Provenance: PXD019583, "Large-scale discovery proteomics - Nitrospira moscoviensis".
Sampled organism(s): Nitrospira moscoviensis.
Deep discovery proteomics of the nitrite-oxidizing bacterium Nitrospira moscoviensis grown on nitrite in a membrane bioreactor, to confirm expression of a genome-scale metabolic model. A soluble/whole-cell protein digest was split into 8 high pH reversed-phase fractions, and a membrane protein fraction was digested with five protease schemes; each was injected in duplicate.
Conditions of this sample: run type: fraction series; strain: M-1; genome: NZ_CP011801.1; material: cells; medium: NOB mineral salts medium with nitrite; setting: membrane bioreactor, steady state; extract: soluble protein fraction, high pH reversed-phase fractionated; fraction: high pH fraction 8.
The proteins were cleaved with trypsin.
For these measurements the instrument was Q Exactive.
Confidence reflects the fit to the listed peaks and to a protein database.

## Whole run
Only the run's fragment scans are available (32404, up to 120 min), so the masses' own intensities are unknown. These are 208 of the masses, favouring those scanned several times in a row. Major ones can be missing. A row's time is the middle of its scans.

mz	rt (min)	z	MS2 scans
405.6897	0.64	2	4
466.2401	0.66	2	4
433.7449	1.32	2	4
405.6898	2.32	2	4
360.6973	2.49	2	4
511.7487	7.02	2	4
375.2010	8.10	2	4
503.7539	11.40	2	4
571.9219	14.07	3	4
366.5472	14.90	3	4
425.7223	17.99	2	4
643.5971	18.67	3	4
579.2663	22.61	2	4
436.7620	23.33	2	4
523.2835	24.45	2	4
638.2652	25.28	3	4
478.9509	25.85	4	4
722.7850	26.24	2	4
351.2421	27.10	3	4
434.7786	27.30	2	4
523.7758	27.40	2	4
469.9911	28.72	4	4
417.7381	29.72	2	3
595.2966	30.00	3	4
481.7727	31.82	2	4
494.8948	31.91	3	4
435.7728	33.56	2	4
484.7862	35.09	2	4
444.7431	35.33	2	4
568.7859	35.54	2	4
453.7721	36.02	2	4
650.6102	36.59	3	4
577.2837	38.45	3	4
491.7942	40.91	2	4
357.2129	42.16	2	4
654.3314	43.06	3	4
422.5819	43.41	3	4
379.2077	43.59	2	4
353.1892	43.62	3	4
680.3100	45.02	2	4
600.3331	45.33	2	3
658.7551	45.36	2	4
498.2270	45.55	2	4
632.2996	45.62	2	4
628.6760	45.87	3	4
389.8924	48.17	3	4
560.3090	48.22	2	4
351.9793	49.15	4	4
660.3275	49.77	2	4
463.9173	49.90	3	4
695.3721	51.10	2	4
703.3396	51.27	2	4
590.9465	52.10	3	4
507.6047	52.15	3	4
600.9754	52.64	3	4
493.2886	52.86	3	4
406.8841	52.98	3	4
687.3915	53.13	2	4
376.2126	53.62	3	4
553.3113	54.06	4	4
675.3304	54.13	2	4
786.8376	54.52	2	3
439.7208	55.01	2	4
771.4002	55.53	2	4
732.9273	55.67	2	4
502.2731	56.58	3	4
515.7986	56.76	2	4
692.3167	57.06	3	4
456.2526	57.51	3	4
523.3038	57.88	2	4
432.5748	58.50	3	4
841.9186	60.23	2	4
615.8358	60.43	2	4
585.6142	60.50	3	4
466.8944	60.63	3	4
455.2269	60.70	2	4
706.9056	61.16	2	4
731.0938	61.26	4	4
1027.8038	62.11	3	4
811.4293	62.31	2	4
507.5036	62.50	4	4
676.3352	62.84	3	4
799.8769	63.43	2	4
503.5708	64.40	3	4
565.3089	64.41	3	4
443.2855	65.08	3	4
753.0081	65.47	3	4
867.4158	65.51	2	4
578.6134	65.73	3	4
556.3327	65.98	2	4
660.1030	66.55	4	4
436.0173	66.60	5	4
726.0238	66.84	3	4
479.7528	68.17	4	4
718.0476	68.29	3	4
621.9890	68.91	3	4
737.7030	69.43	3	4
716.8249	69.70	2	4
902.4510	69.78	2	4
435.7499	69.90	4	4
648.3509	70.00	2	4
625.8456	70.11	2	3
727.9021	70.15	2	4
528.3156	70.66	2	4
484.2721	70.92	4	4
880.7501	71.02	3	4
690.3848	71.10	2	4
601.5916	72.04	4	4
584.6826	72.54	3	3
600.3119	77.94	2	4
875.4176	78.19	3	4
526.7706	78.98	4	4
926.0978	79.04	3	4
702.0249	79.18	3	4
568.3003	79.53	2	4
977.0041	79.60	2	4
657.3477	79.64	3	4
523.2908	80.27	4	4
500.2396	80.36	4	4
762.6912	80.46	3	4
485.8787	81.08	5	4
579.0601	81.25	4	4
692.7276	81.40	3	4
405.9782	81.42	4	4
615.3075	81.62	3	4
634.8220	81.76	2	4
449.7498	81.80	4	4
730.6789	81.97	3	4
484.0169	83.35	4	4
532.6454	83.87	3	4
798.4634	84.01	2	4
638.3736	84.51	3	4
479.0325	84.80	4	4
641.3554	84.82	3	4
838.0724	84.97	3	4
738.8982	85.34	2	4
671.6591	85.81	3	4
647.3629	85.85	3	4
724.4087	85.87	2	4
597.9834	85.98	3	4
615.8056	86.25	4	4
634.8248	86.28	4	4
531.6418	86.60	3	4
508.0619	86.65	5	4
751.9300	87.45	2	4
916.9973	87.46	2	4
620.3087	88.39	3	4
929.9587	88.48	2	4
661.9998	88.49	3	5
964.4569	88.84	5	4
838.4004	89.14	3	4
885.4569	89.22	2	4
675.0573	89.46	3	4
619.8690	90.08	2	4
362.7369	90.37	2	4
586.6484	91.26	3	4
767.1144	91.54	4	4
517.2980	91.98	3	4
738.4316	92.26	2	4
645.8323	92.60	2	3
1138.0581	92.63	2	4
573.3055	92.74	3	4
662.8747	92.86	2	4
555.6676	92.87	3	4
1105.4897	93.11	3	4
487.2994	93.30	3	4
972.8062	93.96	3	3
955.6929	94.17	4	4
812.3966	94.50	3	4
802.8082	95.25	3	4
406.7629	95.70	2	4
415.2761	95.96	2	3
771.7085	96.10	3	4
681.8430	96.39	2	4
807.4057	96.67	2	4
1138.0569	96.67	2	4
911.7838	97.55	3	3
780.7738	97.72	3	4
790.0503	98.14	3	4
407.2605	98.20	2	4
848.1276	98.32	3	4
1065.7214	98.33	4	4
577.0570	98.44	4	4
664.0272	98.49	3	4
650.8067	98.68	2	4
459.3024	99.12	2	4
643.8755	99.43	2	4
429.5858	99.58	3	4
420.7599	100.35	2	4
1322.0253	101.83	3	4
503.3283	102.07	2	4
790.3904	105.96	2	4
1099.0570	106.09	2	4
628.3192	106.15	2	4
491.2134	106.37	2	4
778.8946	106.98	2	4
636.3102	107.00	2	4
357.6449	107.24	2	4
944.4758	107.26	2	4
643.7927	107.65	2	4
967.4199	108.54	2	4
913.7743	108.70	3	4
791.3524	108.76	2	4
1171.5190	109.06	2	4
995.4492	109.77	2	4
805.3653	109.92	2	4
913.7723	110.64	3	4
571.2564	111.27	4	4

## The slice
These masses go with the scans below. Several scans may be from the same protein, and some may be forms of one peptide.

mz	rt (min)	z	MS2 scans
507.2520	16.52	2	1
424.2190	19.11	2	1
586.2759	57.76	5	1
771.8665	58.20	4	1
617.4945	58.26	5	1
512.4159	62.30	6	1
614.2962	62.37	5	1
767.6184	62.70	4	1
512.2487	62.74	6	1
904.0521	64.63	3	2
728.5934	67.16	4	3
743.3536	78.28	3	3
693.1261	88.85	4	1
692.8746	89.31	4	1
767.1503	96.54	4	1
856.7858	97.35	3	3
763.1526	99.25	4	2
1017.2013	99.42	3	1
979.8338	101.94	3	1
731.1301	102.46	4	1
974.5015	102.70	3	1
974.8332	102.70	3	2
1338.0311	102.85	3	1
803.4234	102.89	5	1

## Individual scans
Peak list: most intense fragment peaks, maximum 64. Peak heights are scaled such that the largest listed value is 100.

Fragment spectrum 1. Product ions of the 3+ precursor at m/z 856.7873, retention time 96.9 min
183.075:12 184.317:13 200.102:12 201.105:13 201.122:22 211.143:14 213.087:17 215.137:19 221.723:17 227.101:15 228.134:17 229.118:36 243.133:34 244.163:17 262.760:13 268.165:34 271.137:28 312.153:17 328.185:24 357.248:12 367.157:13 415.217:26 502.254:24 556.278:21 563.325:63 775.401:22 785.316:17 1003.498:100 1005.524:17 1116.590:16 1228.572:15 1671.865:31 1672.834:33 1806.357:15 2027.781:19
Hits:
#1 ATLEIAAQVPDVMIIPMPDYRPK (prob. 0.90)
Annotated peaks: 200.102: int. AQ; 211.143: int. IP; 213.087: int. PD; 215.137: int. TL; 228.134: int. QV; 243.133: int. LE; 244.163: y2+; 268.165: b3-H2O+; 271.137: int. AAQ; 312.153: int. VPD; 415.217: b4+; 502.254: y8++; 556.278: int. PDVMI; 563.325: y4+; 775.401: y6+; 1003.498: y8+; 1116.590: y9+; 1671.865: y14+

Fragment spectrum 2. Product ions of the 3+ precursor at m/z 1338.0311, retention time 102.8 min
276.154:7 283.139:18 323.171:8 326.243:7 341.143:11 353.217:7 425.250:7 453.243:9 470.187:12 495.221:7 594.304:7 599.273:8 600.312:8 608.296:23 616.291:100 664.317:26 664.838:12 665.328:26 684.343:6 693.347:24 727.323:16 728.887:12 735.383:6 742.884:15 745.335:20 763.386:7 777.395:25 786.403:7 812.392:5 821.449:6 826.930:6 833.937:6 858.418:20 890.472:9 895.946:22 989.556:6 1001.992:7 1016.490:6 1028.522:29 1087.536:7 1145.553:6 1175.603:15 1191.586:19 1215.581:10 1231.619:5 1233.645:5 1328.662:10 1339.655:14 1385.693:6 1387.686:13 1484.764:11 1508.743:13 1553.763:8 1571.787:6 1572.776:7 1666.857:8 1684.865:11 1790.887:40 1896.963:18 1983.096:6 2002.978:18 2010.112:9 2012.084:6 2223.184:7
Hits:
#1 IIVPGPAGFHPPSAAQLGVSLPDPGQGLFYGLLEPNEEK (prob. 0.90)
Annotated peaks: 276.154: y2+; 283.139: int. PGQ; 323.171: int. PGPA; 326.243: b3+; 341.143: int. EPN; 453.243: int. PGQGL; 470.187: int. EPNE; 495.221: int. PDPGQ; 599.273: y5-NH3+; 600.312: int. PGQGLF; 616.291: y5+; 727.323: y6-H2O+; 745.335: y6+; 858.418: y7+; 895.946: y16++; 989.556: b10+; 1001.992: y18++; 1028.522: y9+; 1191.586: y10+; 1508.743: y13+; 1571.787: y30-H2O++; 1790.887: y16+; 2002.978: y18+; 2010.112: b21+

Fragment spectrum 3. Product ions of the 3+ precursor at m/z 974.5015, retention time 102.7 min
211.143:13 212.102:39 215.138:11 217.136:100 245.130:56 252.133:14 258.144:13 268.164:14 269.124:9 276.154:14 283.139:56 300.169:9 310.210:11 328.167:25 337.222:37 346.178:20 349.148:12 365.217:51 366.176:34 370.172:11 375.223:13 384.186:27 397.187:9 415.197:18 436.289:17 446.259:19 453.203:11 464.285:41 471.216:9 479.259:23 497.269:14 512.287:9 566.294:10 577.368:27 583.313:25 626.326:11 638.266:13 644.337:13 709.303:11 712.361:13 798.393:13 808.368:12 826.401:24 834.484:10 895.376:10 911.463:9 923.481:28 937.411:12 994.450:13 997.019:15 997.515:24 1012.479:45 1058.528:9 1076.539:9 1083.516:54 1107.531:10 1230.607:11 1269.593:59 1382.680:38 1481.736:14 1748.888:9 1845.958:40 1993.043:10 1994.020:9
Hits:
#1 MLTSPNATIFPGPLVLWAWNEHAVEK (prob. 0.99)
Annotated peaks: 211.143: int. PL; 212.102: int. PN; 215.138: int. LT; 217.136: a2+; 245.130: b2+; 252.133: int. PGP; 258.144: y2-H2O+; 268.164: int. GPL; 276.154: y2+; 283.139: int. PNA; 300.169: int. LW; 310.210: int. PLV; 328.167: b3-H2O+; 346.178: b3+; 365.217: int. PGPL; 370.172: int. SPNA; 375.223: y3+; 384.186: int. PNAT; 415.197: b4-H2O+; 446.259: y4+; 464.285: int. PGPLV; 497.269: int. PNATI; 566.294: y5-NH3+; 577.368: int. PGPLVL; 583.313: y5+; 644.337: int. PNATIF; 712.361: y6+; 826.401: y7+; 911.463: b9-H2O+; 923.481: y16++; 997.019: y17++; 997.515: y17++ iso1; 1012.479: y8+; 1058.528: b10-H2O+; 1076.539: b10+; 1083.516: y9+; 1230.607: b12+; 1269.593: y10+; 1382.680: y11+; 1481.736: y12+; 1748.888: y15+; 1845.958: y16+

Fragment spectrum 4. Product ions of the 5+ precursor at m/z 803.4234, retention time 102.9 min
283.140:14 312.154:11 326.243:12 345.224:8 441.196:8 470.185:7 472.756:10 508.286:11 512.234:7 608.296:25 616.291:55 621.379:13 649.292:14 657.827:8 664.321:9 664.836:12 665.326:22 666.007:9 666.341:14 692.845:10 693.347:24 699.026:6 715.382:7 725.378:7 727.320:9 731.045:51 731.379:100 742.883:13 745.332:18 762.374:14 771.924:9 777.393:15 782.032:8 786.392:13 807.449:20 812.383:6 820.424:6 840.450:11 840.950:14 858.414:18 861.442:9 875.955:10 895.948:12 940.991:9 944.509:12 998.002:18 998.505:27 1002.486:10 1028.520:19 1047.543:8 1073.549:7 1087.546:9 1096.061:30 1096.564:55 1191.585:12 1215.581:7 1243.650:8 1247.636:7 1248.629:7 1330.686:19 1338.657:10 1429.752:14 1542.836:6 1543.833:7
Hits:
#1 IIVPGPAGFHPPSAAQLGVSLPDPGQGLFYGLLEPNEEK isolated at M+1 (prob. 0.60)
#2 anything else (prob. 0.40)
Annotated peaks: 326.243: b3+; 616.291: y5+; 727.320: y6-H2O+; 745.332: y6+; 858.414: y7+; 895.948: y16++; 1028.520: y9+; 1191.585: y10+; 1243.650: b26-H2O++; 1338.657: y11+

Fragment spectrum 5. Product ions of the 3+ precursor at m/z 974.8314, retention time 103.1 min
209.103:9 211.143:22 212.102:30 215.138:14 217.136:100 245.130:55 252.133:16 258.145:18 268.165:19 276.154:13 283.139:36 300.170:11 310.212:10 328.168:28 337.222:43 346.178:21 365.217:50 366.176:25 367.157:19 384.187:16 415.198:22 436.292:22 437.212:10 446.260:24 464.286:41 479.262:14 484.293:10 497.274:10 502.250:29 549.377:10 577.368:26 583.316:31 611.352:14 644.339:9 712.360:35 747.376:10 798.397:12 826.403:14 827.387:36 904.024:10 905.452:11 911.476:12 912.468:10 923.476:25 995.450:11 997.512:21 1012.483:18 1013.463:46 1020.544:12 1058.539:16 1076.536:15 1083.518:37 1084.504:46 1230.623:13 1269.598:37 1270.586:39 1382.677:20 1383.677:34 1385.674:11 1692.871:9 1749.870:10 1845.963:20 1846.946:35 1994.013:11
Relative to scan 3, this peptide measures about 0.99 Da heavier. The peaks in common include scan 3's b2+, b3+, b10+, b12+, y2+, y4+, y5+ and y6+. Shifted by that mass: that scan's y7+ to 827.387, y8+ to 1013.463, y9+ to 1084.504, y10+ to 1270.586, y11+ to 1383.677.
Hits:
#1 MLTSPNATIFPGPLVLWAWN(+0.98)EHAVEK (prob. 0.85)
#2 anything else (prob. 0.15)
Annotated peaks: 209.103: int. HA; 211.143: int. PL; 212.102: int. PN; 215.138: int. LT; 217.136: a2+; 245.130: b2+; 252.133: int. PGP; 258.145: y2-H2O+; 268.165: int. GPL; 276.154: y2+; 283.139: int. PNA; 300.170: int. LW; 310.212: int. PLV; 328.168: b3-H2O+; 346.178: b3+; 365.217: int. PGPL; 384.187: int. PNAT; 415.198: b4-H2O+; 437.212: int. EHAV; 446.260: y4+; 464.286: int. PGPLV; 497.274: int. PNATI; 577.368: int. PGPLVL; 583.316: y5+; 644.339: int. PNATIF; 712.360: y6+; 827.387: y7+; 911.476: b9-H2O+; 995.450: y8-H2O+; 997.512: y17++; 1013.463: y8+; 1058.539: b10-H2O+; 1076.536: b10+; 1084.504: y9+; 1230.623: b12+; 1270.586: y10+; 1383.677: y11+; 1692.871: y14+; 1749.870: y15+; 1846.946: y16+; 1994.013: y17+

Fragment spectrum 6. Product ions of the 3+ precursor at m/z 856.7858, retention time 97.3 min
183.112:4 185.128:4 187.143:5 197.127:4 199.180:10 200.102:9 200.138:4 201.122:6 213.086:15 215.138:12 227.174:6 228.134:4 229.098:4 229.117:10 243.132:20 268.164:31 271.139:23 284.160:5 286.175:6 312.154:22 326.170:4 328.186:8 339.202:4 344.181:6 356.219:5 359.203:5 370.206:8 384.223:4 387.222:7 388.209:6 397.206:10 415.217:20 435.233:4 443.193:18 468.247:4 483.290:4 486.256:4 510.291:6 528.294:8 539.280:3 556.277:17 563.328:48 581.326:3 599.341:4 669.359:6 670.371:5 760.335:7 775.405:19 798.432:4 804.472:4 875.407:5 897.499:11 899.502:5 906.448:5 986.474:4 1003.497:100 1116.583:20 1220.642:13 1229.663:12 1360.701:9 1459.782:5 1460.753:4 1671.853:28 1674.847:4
Same precursor as scan 1 and at about the same time. Shared peaks include that scan's b4+, y4+, y6+, y8+, y9+ and y14+.
Hits:
#1 ATLEIAAQVPDVMIIPMPDYRPK (prob. 0.98)
Annotated peaks: 185.128: int. IA; 187.143: int. TL-CO; 197.127: int. VP; 199.180: int. II-CO; 200.102: int. AQ; 200.138: int. QV-CO; 213.086: int. PD; 215.138: int. TL; 227.174: int. II; 228.134: int. QV; 229.098: int. PM; 243.132: int. LE; 268.164: b3-H2O+; 271.139: int. AAQ; 286.175: b3+; 312.154: int. VPD; 326.170: int. TLE-H2O; 344.181: int. TLE; 356.219: int. LEI; 370.206: int. AAQV; 384.223: int. IAAQ; 387.222: a4+; 388.209: y6++; 397.206: b4-H2O+; 415.217: b4+; 443.193: int. PDVM; 510.291: b5-H2O+; 556.277: int. PDVMI; 563.328: y4+; 581.326: b6-H2O+; 599.341: b6+; 669.359: int. PDVMII; 670.371: b7+; 775.405: y6+; 798.432: b8+; 897.499: b9+; 906.448: y7+; 986.474: y8-NH3+; 1003.497: y8+; 1116.583: y9+; 1229.663: y10+; 1360.701: y11+; 1459.782: y12+; 1671.853: y14+

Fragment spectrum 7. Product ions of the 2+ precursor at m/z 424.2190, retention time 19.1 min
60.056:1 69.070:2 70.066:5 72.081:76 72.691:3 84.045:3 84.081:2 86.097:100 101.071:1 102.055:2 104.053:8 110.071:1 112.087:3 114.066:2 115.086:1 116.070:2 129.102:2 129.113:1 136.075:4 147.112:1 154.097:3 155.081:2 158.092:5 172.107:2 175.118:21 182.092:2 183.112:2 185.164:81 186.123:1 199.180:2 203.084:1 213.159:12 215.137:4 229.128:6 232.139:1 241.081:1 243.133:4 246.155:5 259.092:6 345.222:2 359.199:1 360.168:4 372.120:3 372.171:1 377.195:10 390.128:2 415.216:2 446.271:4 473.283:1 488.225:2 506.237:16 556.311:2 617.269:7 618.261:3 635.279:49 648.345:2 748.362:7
Hits:
#1 VIEEMAR (prob. 0.99)
Annotated peaks: 72.081: immonium V; 84.045: immonium E-H2O; 86.097: immonium L/I; 102.055: immonium E; 104.053: immonium M; 112.087: immonium R-NH3; 129.113: immonium R; 158.092: y1-NH3+; 175.118: y1+; 185.164: a2+; 203.084: int. MA; 213.159: b2+; 215.137: int. IE-CO; 229.128: y2-NH3+; 241.081: int. EE-H2O; 243.133: int. IE; 246.155: y2+; 259.092: int. EE; 360.168: y3-NH3+; 372.120: int. EEM-H2O; 377.195: y3+; 390.128: int. EEM; 415.216: parent-H2O++; 488.225: y4-H2O+; 506.237: y4+; 617.269: y5-H2O+; 635.279: y5+; 748.362: y6+

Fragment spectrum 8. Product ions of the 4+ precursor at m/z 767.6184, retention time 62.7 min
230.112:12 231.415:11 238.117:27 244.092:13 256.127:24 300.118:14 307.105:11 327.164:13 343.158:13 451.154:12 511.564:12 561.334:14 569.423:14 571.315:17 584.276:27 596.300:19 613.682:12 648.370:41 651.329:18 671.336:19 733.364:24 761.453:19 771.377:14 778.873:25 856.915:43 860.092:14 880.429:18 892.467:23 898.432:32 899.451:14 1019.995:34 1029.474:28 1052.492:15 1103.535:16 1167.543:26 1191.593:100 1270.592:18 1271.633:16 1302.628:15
Hits:
#1 THTNPLSFMPSAAGVGSAAAFGHSAEHMKR (prob. 0.90)
Annotated peaks: 230.112: int. SAA; 238.117: int. PSA-H2O; 256.127: int. PSA; 327.164: int. PSAA; 571.315: y4+; 671.336: y12++; 733.364: b7-H2O+; 778.873: y15++; 856.915: y17++; 880.429: b8-H2O+; 898.432: b8+; 899.451: b19++; 1019.995: y21++; 1029.474: b9+; 1052.492: y9+; 1270.592: y11+
Probable second peptide in the scan: VDQPSDMLSSVTVR [z=2] - 343.158: b3+; 561.334: y5+; 648.370: y6+; 761.453: y7+; 1191.593: y11+

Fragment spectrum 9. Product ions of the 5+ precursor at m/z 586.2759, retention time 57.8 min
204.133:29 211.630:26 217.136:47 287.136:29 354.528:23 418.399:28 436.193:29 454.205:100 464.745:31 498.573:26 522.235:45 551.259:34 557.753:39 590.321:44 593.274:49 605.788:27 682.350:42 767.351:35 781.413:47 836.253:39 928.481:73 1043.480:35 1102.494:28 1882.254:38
Hits:
#1 THTNPLSFM(+15.99)PSAAGVGSAAAFGHSAEHMK (prob. 0.60)
#2 anything else (prob. 0.40)
Annotated peaks: 287.136: int. SAAG; 436.193: b4-H2O+; 454.205: b4+; 522.235: y9++; 551.259: b5+; 557.753: y10++; 593.274: y11++; 1043.480: y9+

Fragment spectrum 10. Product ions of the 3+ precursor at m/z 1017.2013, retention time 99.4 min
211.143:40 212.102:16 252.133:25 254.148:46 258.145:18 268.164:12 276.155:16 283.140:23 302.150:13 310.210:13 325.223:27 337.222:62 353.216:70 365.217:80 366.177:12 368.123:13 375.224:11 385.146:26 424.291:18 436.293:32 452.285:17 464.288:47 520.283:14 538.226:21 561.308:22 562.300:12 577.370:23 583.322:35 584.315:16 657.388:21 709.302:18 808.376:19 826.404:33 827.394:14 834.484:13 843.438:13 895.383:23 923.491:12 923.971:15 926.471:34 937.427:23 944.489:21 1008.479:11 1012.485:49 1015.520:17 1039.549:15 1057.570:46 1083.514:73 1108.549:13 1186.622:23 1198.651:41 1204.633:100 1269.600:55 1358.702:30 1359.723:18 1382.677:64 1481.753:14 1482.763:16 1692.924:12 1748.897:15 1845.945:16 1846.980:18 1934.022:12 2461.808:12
Relative to scan 3, this peptide measures about 128.10 Da heavier. Recurring here: that scan's y8+, y9+, y10+, y11+, y12+, y15+, y16+ and y16++. Moved by the same mass: that scan's b10+ to 1204.633 (b11+ here), b12+ to 1358.702 (b13+ here).
Hits:
#1 KMLTSPNATIFPGPLVLWAWNEHAVEK (prob. 0.99)
Annotated peaks: 211.143: int. PL; 212.102: int. PN; 252.133: int. PGP; 258.145: y2-H2O+; 268.164: int. GPL; 276.155: y2+; 283.140: int. PNA; 302.150: int. FPG; 310.210: int. PLV; 365.217: int. PGPL; 375.224: y3+; 464.288: int. PGPLV; 520.283: b10-H2O++; 561.308: b5+; 577.370: int. PGPLVL; 583.322: y5+; 826.404: y7+; 843.438: b8+; 923.491: y16++; 926.471: b9-H2O+; 944.489: b9+; 1012.485: y8+; 1039.549: b10-H2O+; 1057.570: b10+; 1083.514: y9+; 1186.622: b11-H2O+; 1204.633: b11+; 1269.600: y10+; 1358.702: b13+; 1382.677: y11+; 1481.753: y12+; 1482.763: y12+ iso1; 1748.897: y15+; 1845.945: y16+

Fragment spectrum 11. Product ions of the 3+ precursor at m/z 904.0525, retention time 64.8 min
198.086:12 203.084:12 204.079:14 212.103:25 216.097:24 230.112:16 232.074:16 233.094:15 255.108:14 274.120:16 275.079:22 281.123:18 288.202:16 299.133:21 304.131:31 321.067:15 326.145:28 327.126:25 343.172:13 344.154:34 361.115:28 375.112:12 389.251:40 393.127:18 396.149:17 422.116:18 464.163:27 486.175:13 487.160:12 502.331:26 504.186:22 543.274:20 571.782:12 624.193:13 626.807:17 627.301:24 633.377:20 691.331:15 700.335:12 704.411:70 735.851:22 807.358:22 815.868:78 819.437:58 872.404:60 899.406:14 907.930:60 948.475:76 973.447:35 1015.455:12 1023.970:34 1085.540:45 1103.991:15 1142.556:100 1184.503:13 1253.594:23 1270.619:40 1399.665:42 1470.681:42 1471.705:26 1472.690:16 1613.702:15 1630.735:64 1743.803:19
Hits:
#1 AGTNC(+57.02)C(+57.02)TMAIC(+57.02)AEQGHEDAMLTIR (prob. 0.99)
Annotated peaks: 198.086: int. TN-H2O; 203.084: int. MA; 204.079: int. C(+57.02)A-CO; 212.103: b3-H2O+; 216.097: int. TN; 230.112: b3+; 232.074: int. C(+57.02)A; 233.094: int. TM; 274.120: int. IC(+57.02); 275.079: int. NC(+57.02); 288.202: y2+; 304.131: int. TMA; 321.067: int. C(+57.02)C(+57.02); 326.145: b4-H2O+; 327.126: b4-NH3+; 344.154: b4+; 361.115: int. C(+57.02)AE; 375.112: int. C(+57.02)TM-H2O; 389.251: y3+; 393.127: int. C(+57.02)TM; 422.116: int. C(+57.02)C(+57.02)T; 464.163: int. C(+57.02)TMA; 486.175: b5-H2O+; 487.160: b5-NH3+; 502.331: y4+; 504.186: b5+; 543.274: y9++; 571.782: y10++; 626.807: y11-H2O++; 627.301: y11-NH3++; 633.377: y5+; 691.331: y12-H2O++; 700.335: y12++; 704.411: y6+; 735.851: y13++; 807.358: y14-NH3++; 815.868: y14++; 819.437: y7+; 872.404: y15++; 899.406: y16-NH3++; 907.930: y16++; 948.475: y8+; 973.447: y17++; 1015.455: y18-NH3++; 1023.970: y18++; 1085.540: y9+; 1103.991: y19++; 1142.556: y10+; 1253.594: y11-NH3+; 1270.619: y11+; 1399.665: y12+; 1470.681: y13+; 1613.702: y14-NH3+; 1630.735: y14+; 1743.803: y15+

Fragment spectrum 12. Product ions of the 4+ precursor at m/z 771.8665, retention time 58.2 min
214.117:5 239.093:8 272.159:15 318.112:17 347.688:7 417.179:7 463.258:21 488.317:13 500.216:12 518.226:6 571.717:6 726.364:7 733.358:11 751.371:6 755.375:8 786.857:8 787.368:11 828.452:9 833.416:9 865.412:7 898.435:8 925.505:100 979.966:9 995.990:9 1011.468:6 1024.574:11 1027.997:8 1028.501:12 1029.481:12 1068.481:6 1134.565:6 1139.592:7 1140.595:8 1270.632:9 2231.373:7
Hits:
#1 THTNPLSFMPSAAGVGSAAAFGHSAEHM(+15.99)KR isolated at M+1 (prob. 0.60)
#2 anything else (prob. 0.40)
Annotated peaks: 733.358: b7-H2O+; 751.371: b7+; 786.857: y15++; 787.368: y6+; 898.435: b8+; 995.990: y21-CH4SO++; 1011.468: y8+; 1027.997: y21++; 1028.501: b22-NH3++; 1029.481: b9+; 1068.481: y9+

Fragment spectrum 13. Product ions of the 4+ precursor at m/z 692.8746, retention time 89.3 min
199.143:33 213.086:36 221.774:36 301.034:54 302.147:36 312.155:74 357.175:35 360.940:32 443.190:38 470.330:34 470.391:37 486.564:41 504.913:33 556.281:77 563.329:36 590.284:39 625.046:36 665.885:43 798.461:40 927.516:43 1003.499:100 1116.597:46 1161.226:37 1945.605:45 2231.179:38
Hits:
#1 AKATLEIAAQVPDVMIIPMPDYRPK isolated at M+1 (prob. 0.60)
#2 anything else (prob. 0.40)
Annotated peaks: 312.155: int. VPD; 556.281: int. PDVMI; 563.329: y4+; 798.461: b8+; 1003.499: y8+; 1116.597: y9+

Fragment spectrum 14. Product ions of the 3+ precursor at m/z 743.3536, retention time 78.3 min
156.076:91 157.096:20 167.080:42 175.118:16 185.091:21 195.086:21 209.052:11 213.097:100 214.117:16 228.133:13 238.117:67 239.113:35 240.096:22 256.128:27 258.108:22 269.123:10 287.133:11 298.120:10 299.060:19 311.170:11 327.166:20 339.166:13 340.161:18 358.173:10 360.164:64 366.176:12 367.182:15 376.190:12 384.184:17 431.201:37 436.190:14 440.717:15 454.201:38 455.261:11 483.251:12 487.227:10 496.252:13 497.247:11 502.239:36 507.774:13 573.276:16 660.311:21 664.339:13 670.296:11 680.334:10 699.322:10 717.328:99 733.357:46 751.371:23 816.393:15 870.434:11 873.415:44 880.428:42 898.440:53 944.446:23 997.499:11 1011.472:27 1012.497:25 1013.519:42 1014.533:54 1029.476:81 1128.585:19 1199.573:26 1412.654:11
Hits:
#1 THTNPLSFMPSAAGVGSAAAFGH (prob. 0.99)
Annotated peaks: 156.076: y1+; 157.096: int. GV; 167.080: int. PS-H2O; 185.091: int. PS; 195.086: y2-H2O+; 213.097: y2+; 214.117: int. GVG; 228.133: int. AGV; 238.117: int. PSA-H2O; 239.113: b2+; 256.128: int. PSA; 287.133: int. SAAG; 327.166: int. PSAA; 340.161: b3+; 360.164: y3+; 367.182: b7-H2O++; 376.190: b7++; 384.184: int. PSAAG; 431.201: y4+; 436.190: b4-H2O+; 440.717: b8-H2O++; 454.201: b4+; 483.251: int. PSAAGV; 502.239: y5+; 573.276: y6+; 660.311: y7+; 664.339: b6+; 699.322: y8-H2O+; 717.328: y8+; 733.357: b7-H2O+; 751.371: b7+; 816.393: y9+; 873.415: y10+; 880.428: b8-H2O+; 898.440: b8+; 944.446: y11+; 1011.472: b9-H2O+; 1029.476: b9+; 1199.573: y14+; 1412.654: b14+

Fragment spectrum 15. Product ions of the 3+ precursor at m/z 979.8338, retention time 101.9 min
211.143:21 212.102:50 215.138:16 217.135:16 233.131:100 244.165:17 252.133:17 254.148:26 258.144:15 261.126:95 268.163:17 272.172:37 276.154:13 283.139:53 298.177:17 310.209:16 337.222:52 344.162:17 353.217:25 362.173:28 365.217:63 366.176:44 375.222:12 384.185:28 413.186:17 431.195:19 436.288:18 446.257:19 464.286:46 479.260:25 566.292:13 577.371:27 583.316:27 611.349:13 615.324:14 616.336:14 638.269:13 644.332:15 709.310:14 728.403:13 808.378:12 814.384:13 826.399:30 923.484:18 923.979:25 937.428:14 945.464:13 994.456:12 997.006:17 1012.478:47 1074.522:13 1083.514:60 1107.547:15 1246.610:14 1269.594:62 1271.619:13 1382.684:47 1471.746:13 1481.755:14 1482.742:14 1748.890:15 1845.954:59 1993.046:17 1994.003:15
Relative to scan 3, the neutral mass is about 16.00 Da heavier. The peaks in common include that scan's y9+, y10+, y11+, y12+, y15+, y16+, y16++ and y17++. Shifted by that mass: that scan's b2+ to 261.126, b3+ to 362.173, b12+ to 1246.610.
Hits:
#1 M(+15.99)LTSPNATIFPGPLVLWAWNEHAVEK (prob. 0.99)
Annotated peaks: 211.143: int. PL; 212.102: int. PN; 215.138: int. LT; 233.131: a2+; 252.133: int. PGP; 258.144: y2-H2O+; 261.126: b2+; 268.163: int. GPL; 276.154: y2+; 283.139: int. PNA; 298.177: b3-CH4SO+; 310.209: int. PLV; 344.162: b3-H2O+; 362.173: b3+; 365.217: int. PGPL; 375.222: y3+; 384.185: int. PNAT; 431.195: b4-H2O+; 446.257: y4+; 464.286: int. PGPLV; 566.292: y5-NH3+; 577.371: int. PGPLVL; 583.316: y5+; 644.332: int. PNATIF; 826.399: y7+; 923.484: y16++; 923.979: y16++ iso1; 945.464: b9+; 994.456: y8-H2O+; 997.006: y17++; 1012.478: y8+; 1074.522: b10-H2O+; 1083.514: y9+; 1246.610: b12+; 1269.594: y10+; 1382.684: y11+; 1481.755: y12+; 1748.890: y15+; 1845.954: y16+; 1993.046: y17+

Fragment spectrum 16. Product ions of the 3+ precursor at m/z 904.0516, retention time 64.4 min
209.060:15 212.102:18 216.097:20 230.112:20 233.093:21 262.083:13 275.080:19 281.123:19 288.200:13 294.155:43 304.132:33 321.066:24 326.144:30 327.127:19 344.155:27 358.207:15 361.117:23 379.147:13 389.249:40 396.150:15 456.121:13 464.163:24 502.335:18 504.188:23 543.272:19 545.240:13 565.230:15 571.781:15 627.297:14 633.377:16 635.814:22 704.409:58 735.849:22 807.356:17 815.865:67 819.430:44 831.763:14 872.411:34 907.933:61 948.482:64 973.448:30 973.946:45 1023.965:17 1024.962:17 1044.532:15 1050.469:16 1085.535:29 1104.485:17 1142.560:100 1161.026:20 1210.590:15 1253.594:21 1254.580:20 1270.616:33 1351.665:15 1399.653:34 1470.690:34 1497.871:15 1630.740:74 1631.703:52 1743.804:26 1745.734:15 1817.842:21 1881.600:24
Same precursor as scan 11 and at about the same time. Recurring here: that scan's y13++, y14+, y14++, y15+, y15++, y16++, y17++ and y18++.
Hits:
#1 AGTNC(+57.02)C(+57.02)TMAIC(+57.02)AEQGHEDAMLTIR (prob. 0.99)
Annotated peaks: 212.102: b3-H2O+; 216.097: int. TN; 230.112: b3+; 233.093: int. TM; 262.083: int. C(+57.02)T; 275.080: int. NC(+57.02); 288.200: y2+; 304.132: int. TMA; 321.066: int. C(+57.02)C(+57.02); 326.144: b4-H2O+; 327.127: b4-NH3+; 344.155: b4+; 361.117: int. C(+57.02)AE; 389.249: y3+; 464.163: int. C(+57.02)TMA; 502.335: y4+; 504.188: b5+; 543.272: y9++; 571.781: y10++; 627.297: y11-NH3++; 633.377: y5+; 635.814: y11++; 704.409: y6+; 735.849: y13++; 807.356: y14-NH3++; 815.865: y14++; 819.430: y7+; 872.411: y15++; 907.933: y16++; 948.482: y8+; 973.448: y17++; 973.946: y17++ iso1; 1023.965: y18++; 1085.535: y9+; 1142.560: y10+; 1253.594: y11-NH3+; 1270.616: y11+; 1399.653: y12+; 1470.690: y13+; 1630.740: y14+; 1743.804: y15+

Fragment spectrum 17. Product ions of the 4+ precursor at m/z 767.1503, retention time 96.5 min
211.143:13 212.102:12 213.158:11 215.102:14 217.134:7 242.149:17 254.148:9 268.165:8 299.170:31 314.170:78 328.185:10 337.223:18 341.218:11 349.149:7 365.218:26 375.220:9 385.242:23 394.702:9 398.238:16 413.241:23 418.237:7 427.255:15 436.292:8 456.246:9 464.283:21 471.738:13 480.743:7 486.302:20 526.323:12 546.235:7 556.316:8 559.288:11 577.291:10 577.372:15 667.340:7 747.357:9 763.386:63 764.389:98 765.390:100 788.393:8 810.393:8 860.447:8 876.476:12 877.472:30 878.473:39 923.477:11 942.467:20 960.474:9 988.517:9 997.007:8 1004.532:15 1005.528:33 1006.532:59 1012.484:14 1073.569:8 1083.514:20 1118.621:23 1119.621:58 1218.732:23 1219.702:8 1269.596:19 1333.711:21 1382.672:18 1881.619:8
Against scan 10, the neutral mass is about 15.99 Da heavier. Shared peaks include scan 10's y3+, y8+, y9+, y10+, y11+ and y16++. Shifted by that mass: scan 10's b5+ to 577.291, b9+ to 960.474, b10+ to 1073.569.
Hits:
#1 KM(+15.99)LTSPNATIFPGPLVLWAWNEHAVEK (prob. 0.90)
Annotated peaks: 375.220: y3+; 394.702: b7++; 471.738: b9-H2O++; 480.743: b9++; 559.288: b5-H2O+; 577.291: b5+; 788.393: b7+; 923.477: y16++; 942.467: b9-H2O+; 960.474: b9+; 988.517: y17-NH3++; 997.007: y17++; 1012.484: y8+; 1073.569: b10+; 1083.514: y9+; 1269.596: y10+; 1382.672: y11+

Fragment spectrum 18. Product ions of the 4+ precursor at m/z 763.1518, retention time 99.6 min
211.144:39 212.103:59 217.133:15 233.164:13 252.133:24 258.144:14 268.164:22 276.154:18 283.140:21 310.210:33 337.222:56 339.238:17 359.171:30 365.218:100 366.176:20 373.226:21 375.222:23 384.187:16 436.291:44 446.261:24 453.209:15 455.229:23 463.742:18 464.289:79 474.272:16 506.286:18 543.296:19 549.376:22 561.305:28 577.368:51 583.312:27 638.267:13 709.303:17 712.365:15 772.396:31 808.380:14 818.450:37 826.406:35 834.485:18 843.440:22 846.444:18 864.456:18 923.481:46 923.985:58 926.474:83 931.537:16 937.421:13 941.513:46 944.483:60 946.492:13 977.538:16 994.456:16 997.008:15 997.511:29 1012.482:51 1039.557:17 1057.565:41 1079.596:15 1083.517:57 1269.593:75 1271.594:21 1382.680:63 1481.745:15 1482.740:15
The same neutral mass as scan 10, in a different charge state and at about the same time. Recurring here: that scan's y5+, y7+, y8+, y9+, y10+, y11+, y12+ and y16++.
Hits:
#1 KMLTSPNATIFPGPLVLWAWNEHAVEK (prob. 0.99)
Annotated peaks: 211.144: int. PL; 212.103: int. PN; 252.133: int. PGP; 258.144: y2-H2O+; 268.164: int. GPL; 276.154: y2+; 283.140: int. PNA; 310.210: int. PLV; 365.218: int. PGPL; 373.226: b3+; 375.222: y3+; 384.187: int. PNAT; 446.261: y4+; 463.742: b9-H2O++; 474.272: b4+; 543.296: b5-H2O+; 561.305: b5+; 577.368: int. PGPLVL; 583.312: y5+; 712.365: y6+; 772.396: b7+; 826.406: y7+; 843.440: b8+; 846.444: y14++; 923.481: y16++; 923.985: y16++ iso1; 926.474: b9-H2O+; 944.483: b9+; 997.008: y17++; 997.511: y17++ iso1; 1012.482: y8+; 1039.557: b10-H2O+; 1057.565: b10+; 1083.517: y9+; 1269.593: y10+; 1382.680: y11+; 1481.745: y12+; 1482.740: y12+ iso1

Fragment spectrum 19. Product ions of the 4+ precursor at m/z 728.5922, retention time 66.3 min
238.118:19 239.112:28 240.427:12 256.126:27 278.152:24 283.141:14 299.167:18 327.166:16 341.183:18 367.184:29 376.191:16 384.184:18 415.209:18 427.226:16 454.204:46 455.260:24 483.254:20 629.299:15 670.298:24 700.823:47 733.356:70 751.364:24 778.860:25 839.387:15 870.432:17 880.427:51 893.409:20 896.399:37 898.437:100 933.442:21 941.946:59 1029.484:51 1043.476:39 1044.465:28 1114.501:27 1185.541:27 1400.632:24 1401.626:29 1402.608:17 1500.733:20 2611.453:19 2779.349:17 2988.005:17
Against scan 8, this peptide measures about 156.10 Da lighter. Shared peaks include that scan's b8+ and b9+. Shifted by that mass, divided by the ion's charge: scan 8's y4+ to 415.209 (y3+ here), y9+ to 896.399 (y8+ here), y11+ to 1114.501 (y10+ here), y15++ to 700.823 (y14++ here), y17++ to 778.860 (y16++ here).
Hits:
#1 THTNPLSFMPSAAGVGSAAAFGHSAEHMK (prob. 0.99)
Annotated peaks: 238.118: int. PSA-H2O; 239.112: b2+; 256.126: int. PSA; 278.152: y2+; 327.166: int. PSAA; 367.184: b7-H2O++; 376.191: b7++; 384.184: int. PSAAG; 415.209: y3+; 454.204: b4+; 483.254: int. PSAAGV; 700.823: y14++; 733.356: b7-H2O+; 751.364: b7+; 778.860: y16++; 839.387: y7+; 880.427: b8-H2O+; 893.409: y19++; 896.399: y8+; 898.437: b8+; 933.442: y20-NH3++; 941.946: y20++; 1029.484: b9+; 1043.476: y9+; 1114.501: y10+; 1185.541: y11+; 1400.632: y14+; 1401.626: y14+ iso1

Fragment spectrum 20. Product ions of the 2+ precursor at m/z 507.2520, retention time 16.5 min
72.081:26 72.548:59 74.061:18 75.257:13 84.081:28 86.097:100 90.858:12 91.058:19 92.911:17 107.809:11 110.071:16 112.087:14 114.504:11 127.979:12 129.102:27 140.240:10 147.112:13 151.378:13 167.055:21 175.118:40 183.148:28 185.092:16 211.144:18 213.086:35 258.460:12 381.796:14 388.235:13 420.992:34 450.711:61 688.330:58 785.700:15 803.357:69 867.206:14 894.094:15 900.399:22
Hits:
#1 LPDNGENVR (prob. 0.99)
Annotated peaks: 72.081: immonium V; 86.097: immonium L/I; 112.087: immonium R-NH3; 175.118: y1+; 183.148: a2+; 185.092: int. PD-CO; 211.144: b2+; 213.086: int. PD; 388.235: y3+; 450.711: y8++; 688.330: y6+; 803.357: y7+; 900.399: y8+

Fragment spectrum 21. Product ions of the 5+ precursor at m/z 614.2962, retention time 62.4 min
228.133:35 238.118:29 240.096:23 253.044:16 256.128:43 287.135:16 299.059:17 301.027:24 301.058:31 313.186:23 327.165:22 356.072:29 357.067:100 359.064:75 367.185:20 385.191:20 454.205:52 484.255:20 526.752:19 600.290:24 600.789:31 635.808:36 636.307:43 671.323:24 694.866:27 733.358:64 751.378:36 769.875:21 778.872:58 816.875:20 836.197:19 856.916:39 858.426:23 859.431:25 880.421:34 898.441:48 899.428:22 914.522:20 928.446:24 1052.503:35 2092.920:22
The same neutral mass as scan 8, at another charge and at about the same time. Recurring here: scan 8's b8+, y9+, y12++, y15++ and y17++.
Hits:
#1 THTNPLSFMPSAAGVGSAAAFGHSAEHMKR (prob. 0.90)
Annotated peaks: 228.133: int. AGV; 238.118: int. PSA-H2O; 256.128: int. PSA; 287.135: int. SAAG; 327.165: int. PSAA; 367.185: b7-H2O++; 454.205: b4+; 526.752: y9++; 600.290: y10++; 600.789: y10++ iso1; 635.808: y11++; 636.307: y11++ iso1; 671.323: y12++; 733.358: b7-H2O+; 751.378: b7+; 769.875: y15-H2O++; 778.872: y15++; 856.916: y17++; 858.426: y7+; 859.431: y7+ iso1; 880.421: b8-H2O+; 898.441: b8+; 899.428: b19++; 1052.503: y9+

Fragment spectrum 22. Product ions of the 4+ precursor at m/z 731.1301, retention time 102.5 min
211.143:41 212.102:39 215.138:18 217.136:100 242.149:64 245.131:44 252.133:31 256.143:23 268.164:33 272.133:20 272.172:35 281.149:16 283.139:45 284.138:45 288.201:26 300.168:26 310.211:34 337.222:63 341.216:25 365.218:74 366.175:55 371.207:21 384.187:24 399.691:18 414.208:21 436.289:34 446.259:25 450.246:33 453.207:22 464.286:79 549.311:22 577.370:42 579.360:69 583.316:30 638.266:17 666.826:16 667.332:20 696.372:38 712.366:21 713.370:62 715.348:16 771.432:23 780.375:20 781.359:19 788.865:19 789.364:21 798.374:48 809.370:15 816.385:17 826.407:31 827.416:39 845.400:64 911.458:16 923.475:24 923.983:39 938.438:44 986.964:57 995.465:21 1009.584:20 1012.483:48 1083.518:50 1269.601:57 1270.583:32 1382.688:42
The same neutral mass as scan 3, at another charge and at about the same time. Recurring here: that scan's y5+, y6+, y7+, y8+, y9+, y10+, y11+ and y16++.
Hits:
#1 MLTSPNATIFPGPLVLWAWNEHAVEK (prob. 0.90)
Annotated peaks: 217.136: a2+; 245.131: b2+; 252.133: int. PGP; 268.164: int. GPL; 283.139: int. PNA; 310.211: int. PLV; 365.218: int. PGPL; 371.207: int. LWA; 384.187: int. PNAT; 446.259: y4+; 464.286: int. PGPLV; 577.370: int. PGPLVL; 583.316: y5+; 712.366: y6+; 715.348: b7+; 798.374: b8-H2O+; 809.370: y7-NH3+; 816.385: b8+; 826.407: y7+; 911.458: b9-H2O+; 923.475: y16++; 923.983: y16++ iso1; 995.465: y8-NH3+; 1012.483: y8+; 1083.518: y9+; 1269.601: y10+; 1382.688: y11+

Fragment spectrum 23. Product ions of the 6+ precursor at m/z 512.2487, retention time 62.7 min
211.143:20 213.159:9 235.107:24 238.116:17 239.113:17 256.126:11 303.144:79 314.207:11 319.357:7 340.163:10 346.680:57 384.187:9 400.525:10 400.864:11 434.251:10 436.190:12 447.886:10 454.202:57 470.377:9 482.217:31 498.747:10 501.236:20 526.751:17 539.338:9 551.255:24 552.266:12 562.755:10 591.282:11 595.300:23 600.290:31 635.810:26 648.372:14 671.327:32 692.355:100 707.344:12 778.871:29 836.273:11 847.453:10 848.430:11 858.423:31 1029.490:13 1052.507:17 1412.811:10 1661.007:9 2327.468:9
Hits:
#1 THTNPLSFMPSAAGVGSAAAFGHSAEHMKR isolated at M+1 (prob. 0.90)
Annotated peaks: 211.143: int. PL; 235.107: int. SF; 239.113: b2+; 340.163: b3+; 384.187: int. PSAAG; 400.525: y10+++; 434.251: y3+; 436.190: b4-H2O+; 447.886: y12+++; 454.202: b4+; 526.751: y9++; 551.255: b5+; 591.282: y10-H2O++; 595.300: y18+++; 600.290: y10++; 635.810: y11++; 671.327: y12++; 778.871: y15++; 858.423: y7+; 1029.490: b9+; 1052.507: y9+

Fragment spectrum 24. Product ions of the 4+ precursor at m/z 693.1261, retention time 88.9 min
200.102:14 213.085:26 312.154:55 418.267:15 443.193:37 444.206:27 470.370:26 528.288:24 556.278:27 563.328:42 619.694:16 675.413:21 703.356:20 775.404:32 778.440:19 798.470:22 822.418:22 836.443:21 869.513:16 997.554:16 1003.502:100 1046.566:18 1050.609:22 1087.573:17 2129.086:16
Hits:
#1 AKATLEIAAQVPDVMIIPMPDYRPK isolated at M+2 (prob. 0.90)
Annotated peaks: 312.154: int. VPD; 443.193: int. PDVM; 556.278: int. PDVMI; 563.328: y4+; 775.404: y6+; 798.470: b8+; 836.443: y14++; 869.513: b9+; 997.554: b10+; 1003.502: y8+

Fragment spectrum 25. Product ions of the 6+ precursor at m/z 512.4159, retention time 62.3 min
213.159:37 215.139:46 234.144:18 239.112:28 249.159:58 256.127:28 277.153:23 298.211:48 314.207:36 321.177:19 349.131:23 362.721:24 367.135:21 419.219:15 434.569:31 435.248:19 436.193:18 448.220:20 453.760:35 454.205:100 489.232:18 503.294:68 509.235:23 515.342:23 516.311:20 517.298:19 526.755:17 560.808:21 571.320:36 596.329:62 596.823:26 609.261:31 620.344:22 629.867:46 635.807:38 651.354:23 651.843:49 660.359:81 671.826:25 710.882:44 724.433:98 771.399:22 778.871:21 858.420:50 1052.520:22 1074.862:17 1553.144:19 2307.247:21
Hits:
#1 THTNPLSFMPSAAGVGSAAAFGHSAEHMKR isolated at M+2 (prob. 0.90)
Annotated peaks: 239.112: b2+; 256.127: int. PSA; 436.193: b4-H2O+; 454.205: b4+; 489.232: y8-H2O++; 526.755: y9++; 571.320: y4+; 635.807: y11++; 771.399: y6+; 778.871: y15++; 858.420: y7+; 1052.520: y9+

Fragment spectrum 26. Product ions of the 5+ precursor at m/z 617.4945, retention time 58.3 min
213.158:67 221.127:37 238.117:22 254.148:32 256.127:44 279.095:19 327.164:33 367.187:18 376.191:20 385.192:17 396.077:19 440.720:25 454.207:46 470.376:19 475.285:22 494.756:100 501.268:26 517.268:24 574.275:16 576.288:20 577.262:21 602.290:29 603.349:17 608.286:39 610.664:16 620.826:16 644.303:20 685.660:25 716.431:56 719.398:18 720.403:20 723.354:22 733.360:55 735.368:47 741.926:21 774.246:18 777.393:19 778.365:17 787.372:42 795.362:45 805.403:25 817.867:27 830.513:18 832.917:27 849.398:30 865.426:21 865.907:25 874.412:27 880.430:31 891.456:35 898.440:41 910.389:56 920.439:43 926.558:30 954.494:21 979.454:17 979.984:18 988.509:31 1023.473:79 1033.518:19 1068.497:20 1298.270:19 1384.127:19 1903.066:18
Compared with scan 21, the neutral mass is about 15.99 Da heavier. Recurring here: that scan's b4+ and b8+. Shifted by that mass, divided by the ion's charge: that scan's y7+ to 874.412, y9+ to 1068.497, y10++ to 608.286.
Hits:
#1 THTNPLSFMPSAAGVGSAAAFGHSAEHM(+15.99)KR (prob. 0.90)
Annotated peaks: 238.117: int. PSA-H2O; 256.127: int. PSA; 327.164: int. PSAA; 367.187: b7-H2O++; 376.191: b7++; 385.192: y6-H2O++; 440.720: b8-H2O++; 454.207: b4+; 576.288: y10-CH4SO++; 608.286: y10++; 685.660: y21+++; 733.360: b7-H2O+; 778.365: y23+++; 787.372: y6+; 874.412: y7+; 880.430: b8-H2O+; 898.440: b8+; 979.454: y20++; 1068.497: y9+

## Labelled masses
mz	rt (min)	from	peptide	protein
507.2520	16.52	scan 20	LPDNGENVR	forD
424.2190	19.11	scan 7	VIEEMAR	forD
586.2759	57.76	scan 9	THTNPLSFM(+15.99)PSAAGVGSAAAFGHSAEHMK (uncertain)	forD, if the peptide is right
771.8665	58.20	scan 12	THTNPLSFMPSAAGVGSAAAFGHSAEHM(+15.99)KR isolated at M+1 (uncertain)	forD, if the peptide is right
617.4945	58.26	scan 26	THTNPLSFMPSAAGVGSAAAFGHSAEHM(+15.99)KR	forD
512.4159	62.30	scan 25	THTNPLSFMPSAAGVGSAAAFGHSAEHMKR isolated at M+2	forD
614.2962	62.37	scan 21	THTNPLSFMPSAAGVGSAAAFGHSAEHMKR	forD
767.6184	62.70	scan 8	THTNPLSFMPSAAGVGSAAAFGHSAEHMKR	forD
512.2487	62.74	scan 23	THTNPLSFMPSAAGVGSAAAFGHSAEHMKR isolated at M+1	forD
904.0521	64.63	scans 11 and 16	AGTNC(+57.02)C(+57.02)TMAIC(+57.02)AEQGHEDAMLTIR	forD
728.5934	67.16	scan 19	THTNPLSFMPSAAGVGSAAAFGHSAEHMK	forD
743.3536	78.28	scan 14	THTNPLSFMPSAAGVGSAAAFGH	forD
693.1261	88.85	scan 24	AKATLEIAAQVPDVMIIPMPDYRPK isolated at M+2	forD
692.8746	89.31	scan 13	AKATLEIAAQVPDVMIIPMPDYRPK isolated at M+1 (uncertain)	forD, if the peptide is right
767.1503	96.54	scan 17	KM(+15.99)LTSPNATIFPGPLVLWAWNEHAVEK	forD
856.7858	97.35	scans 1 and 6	ATLEIAAQVPDVMIIPMPDYRPK	forD
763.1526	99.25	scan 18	KMLTSPNATIFPGPLVLWAWNEHAVEK	forD
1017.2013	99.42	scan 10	KMLTSPNATIFPGPLVLWAWNEHAVEK	forD
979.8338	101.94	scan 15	M(+15.99)LTSPNATIFPGPLVLWAWNEHAVEK	forD
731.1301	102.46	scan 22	MLTSPNATIFPGPLVLWAWNEHAVEK	forD
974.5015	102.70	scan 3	MLTSPNATIFPGPLVLWAWNEHAVEK	forD
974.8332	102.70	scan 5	MLTSPNATIFPGPLVLWAWN(+0.98)EHAVEK	forD
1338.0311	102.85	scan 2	IIVPGPAGFHPPSAAQLGVSLPDPGQGLFYGLLEPNEEK	forD
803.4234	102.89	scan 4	IIVPGPAGFHPPSAAQLGVSLPDPGQGLFYGLLEPNEEK isolated at M+1 (uncertain)	forD, if the peptide is right

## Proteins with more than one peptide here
- Scans 1, 2, 3, 5, 6, 7, 8, 10, 11, 14, 15, 16, 17, 18, 19, 20, 21, 22, 23, 24, 25 and 26: 11 peptides of 2-oxoglutarate:ferredoxin oxidoreductase delta subunit (forD, A0A0K2G932). These scans cover residues 13-110, 156-179, 204-212 and 225-254 of its 256 residues. Scans 4, 9, 12 and 13 may belong here too.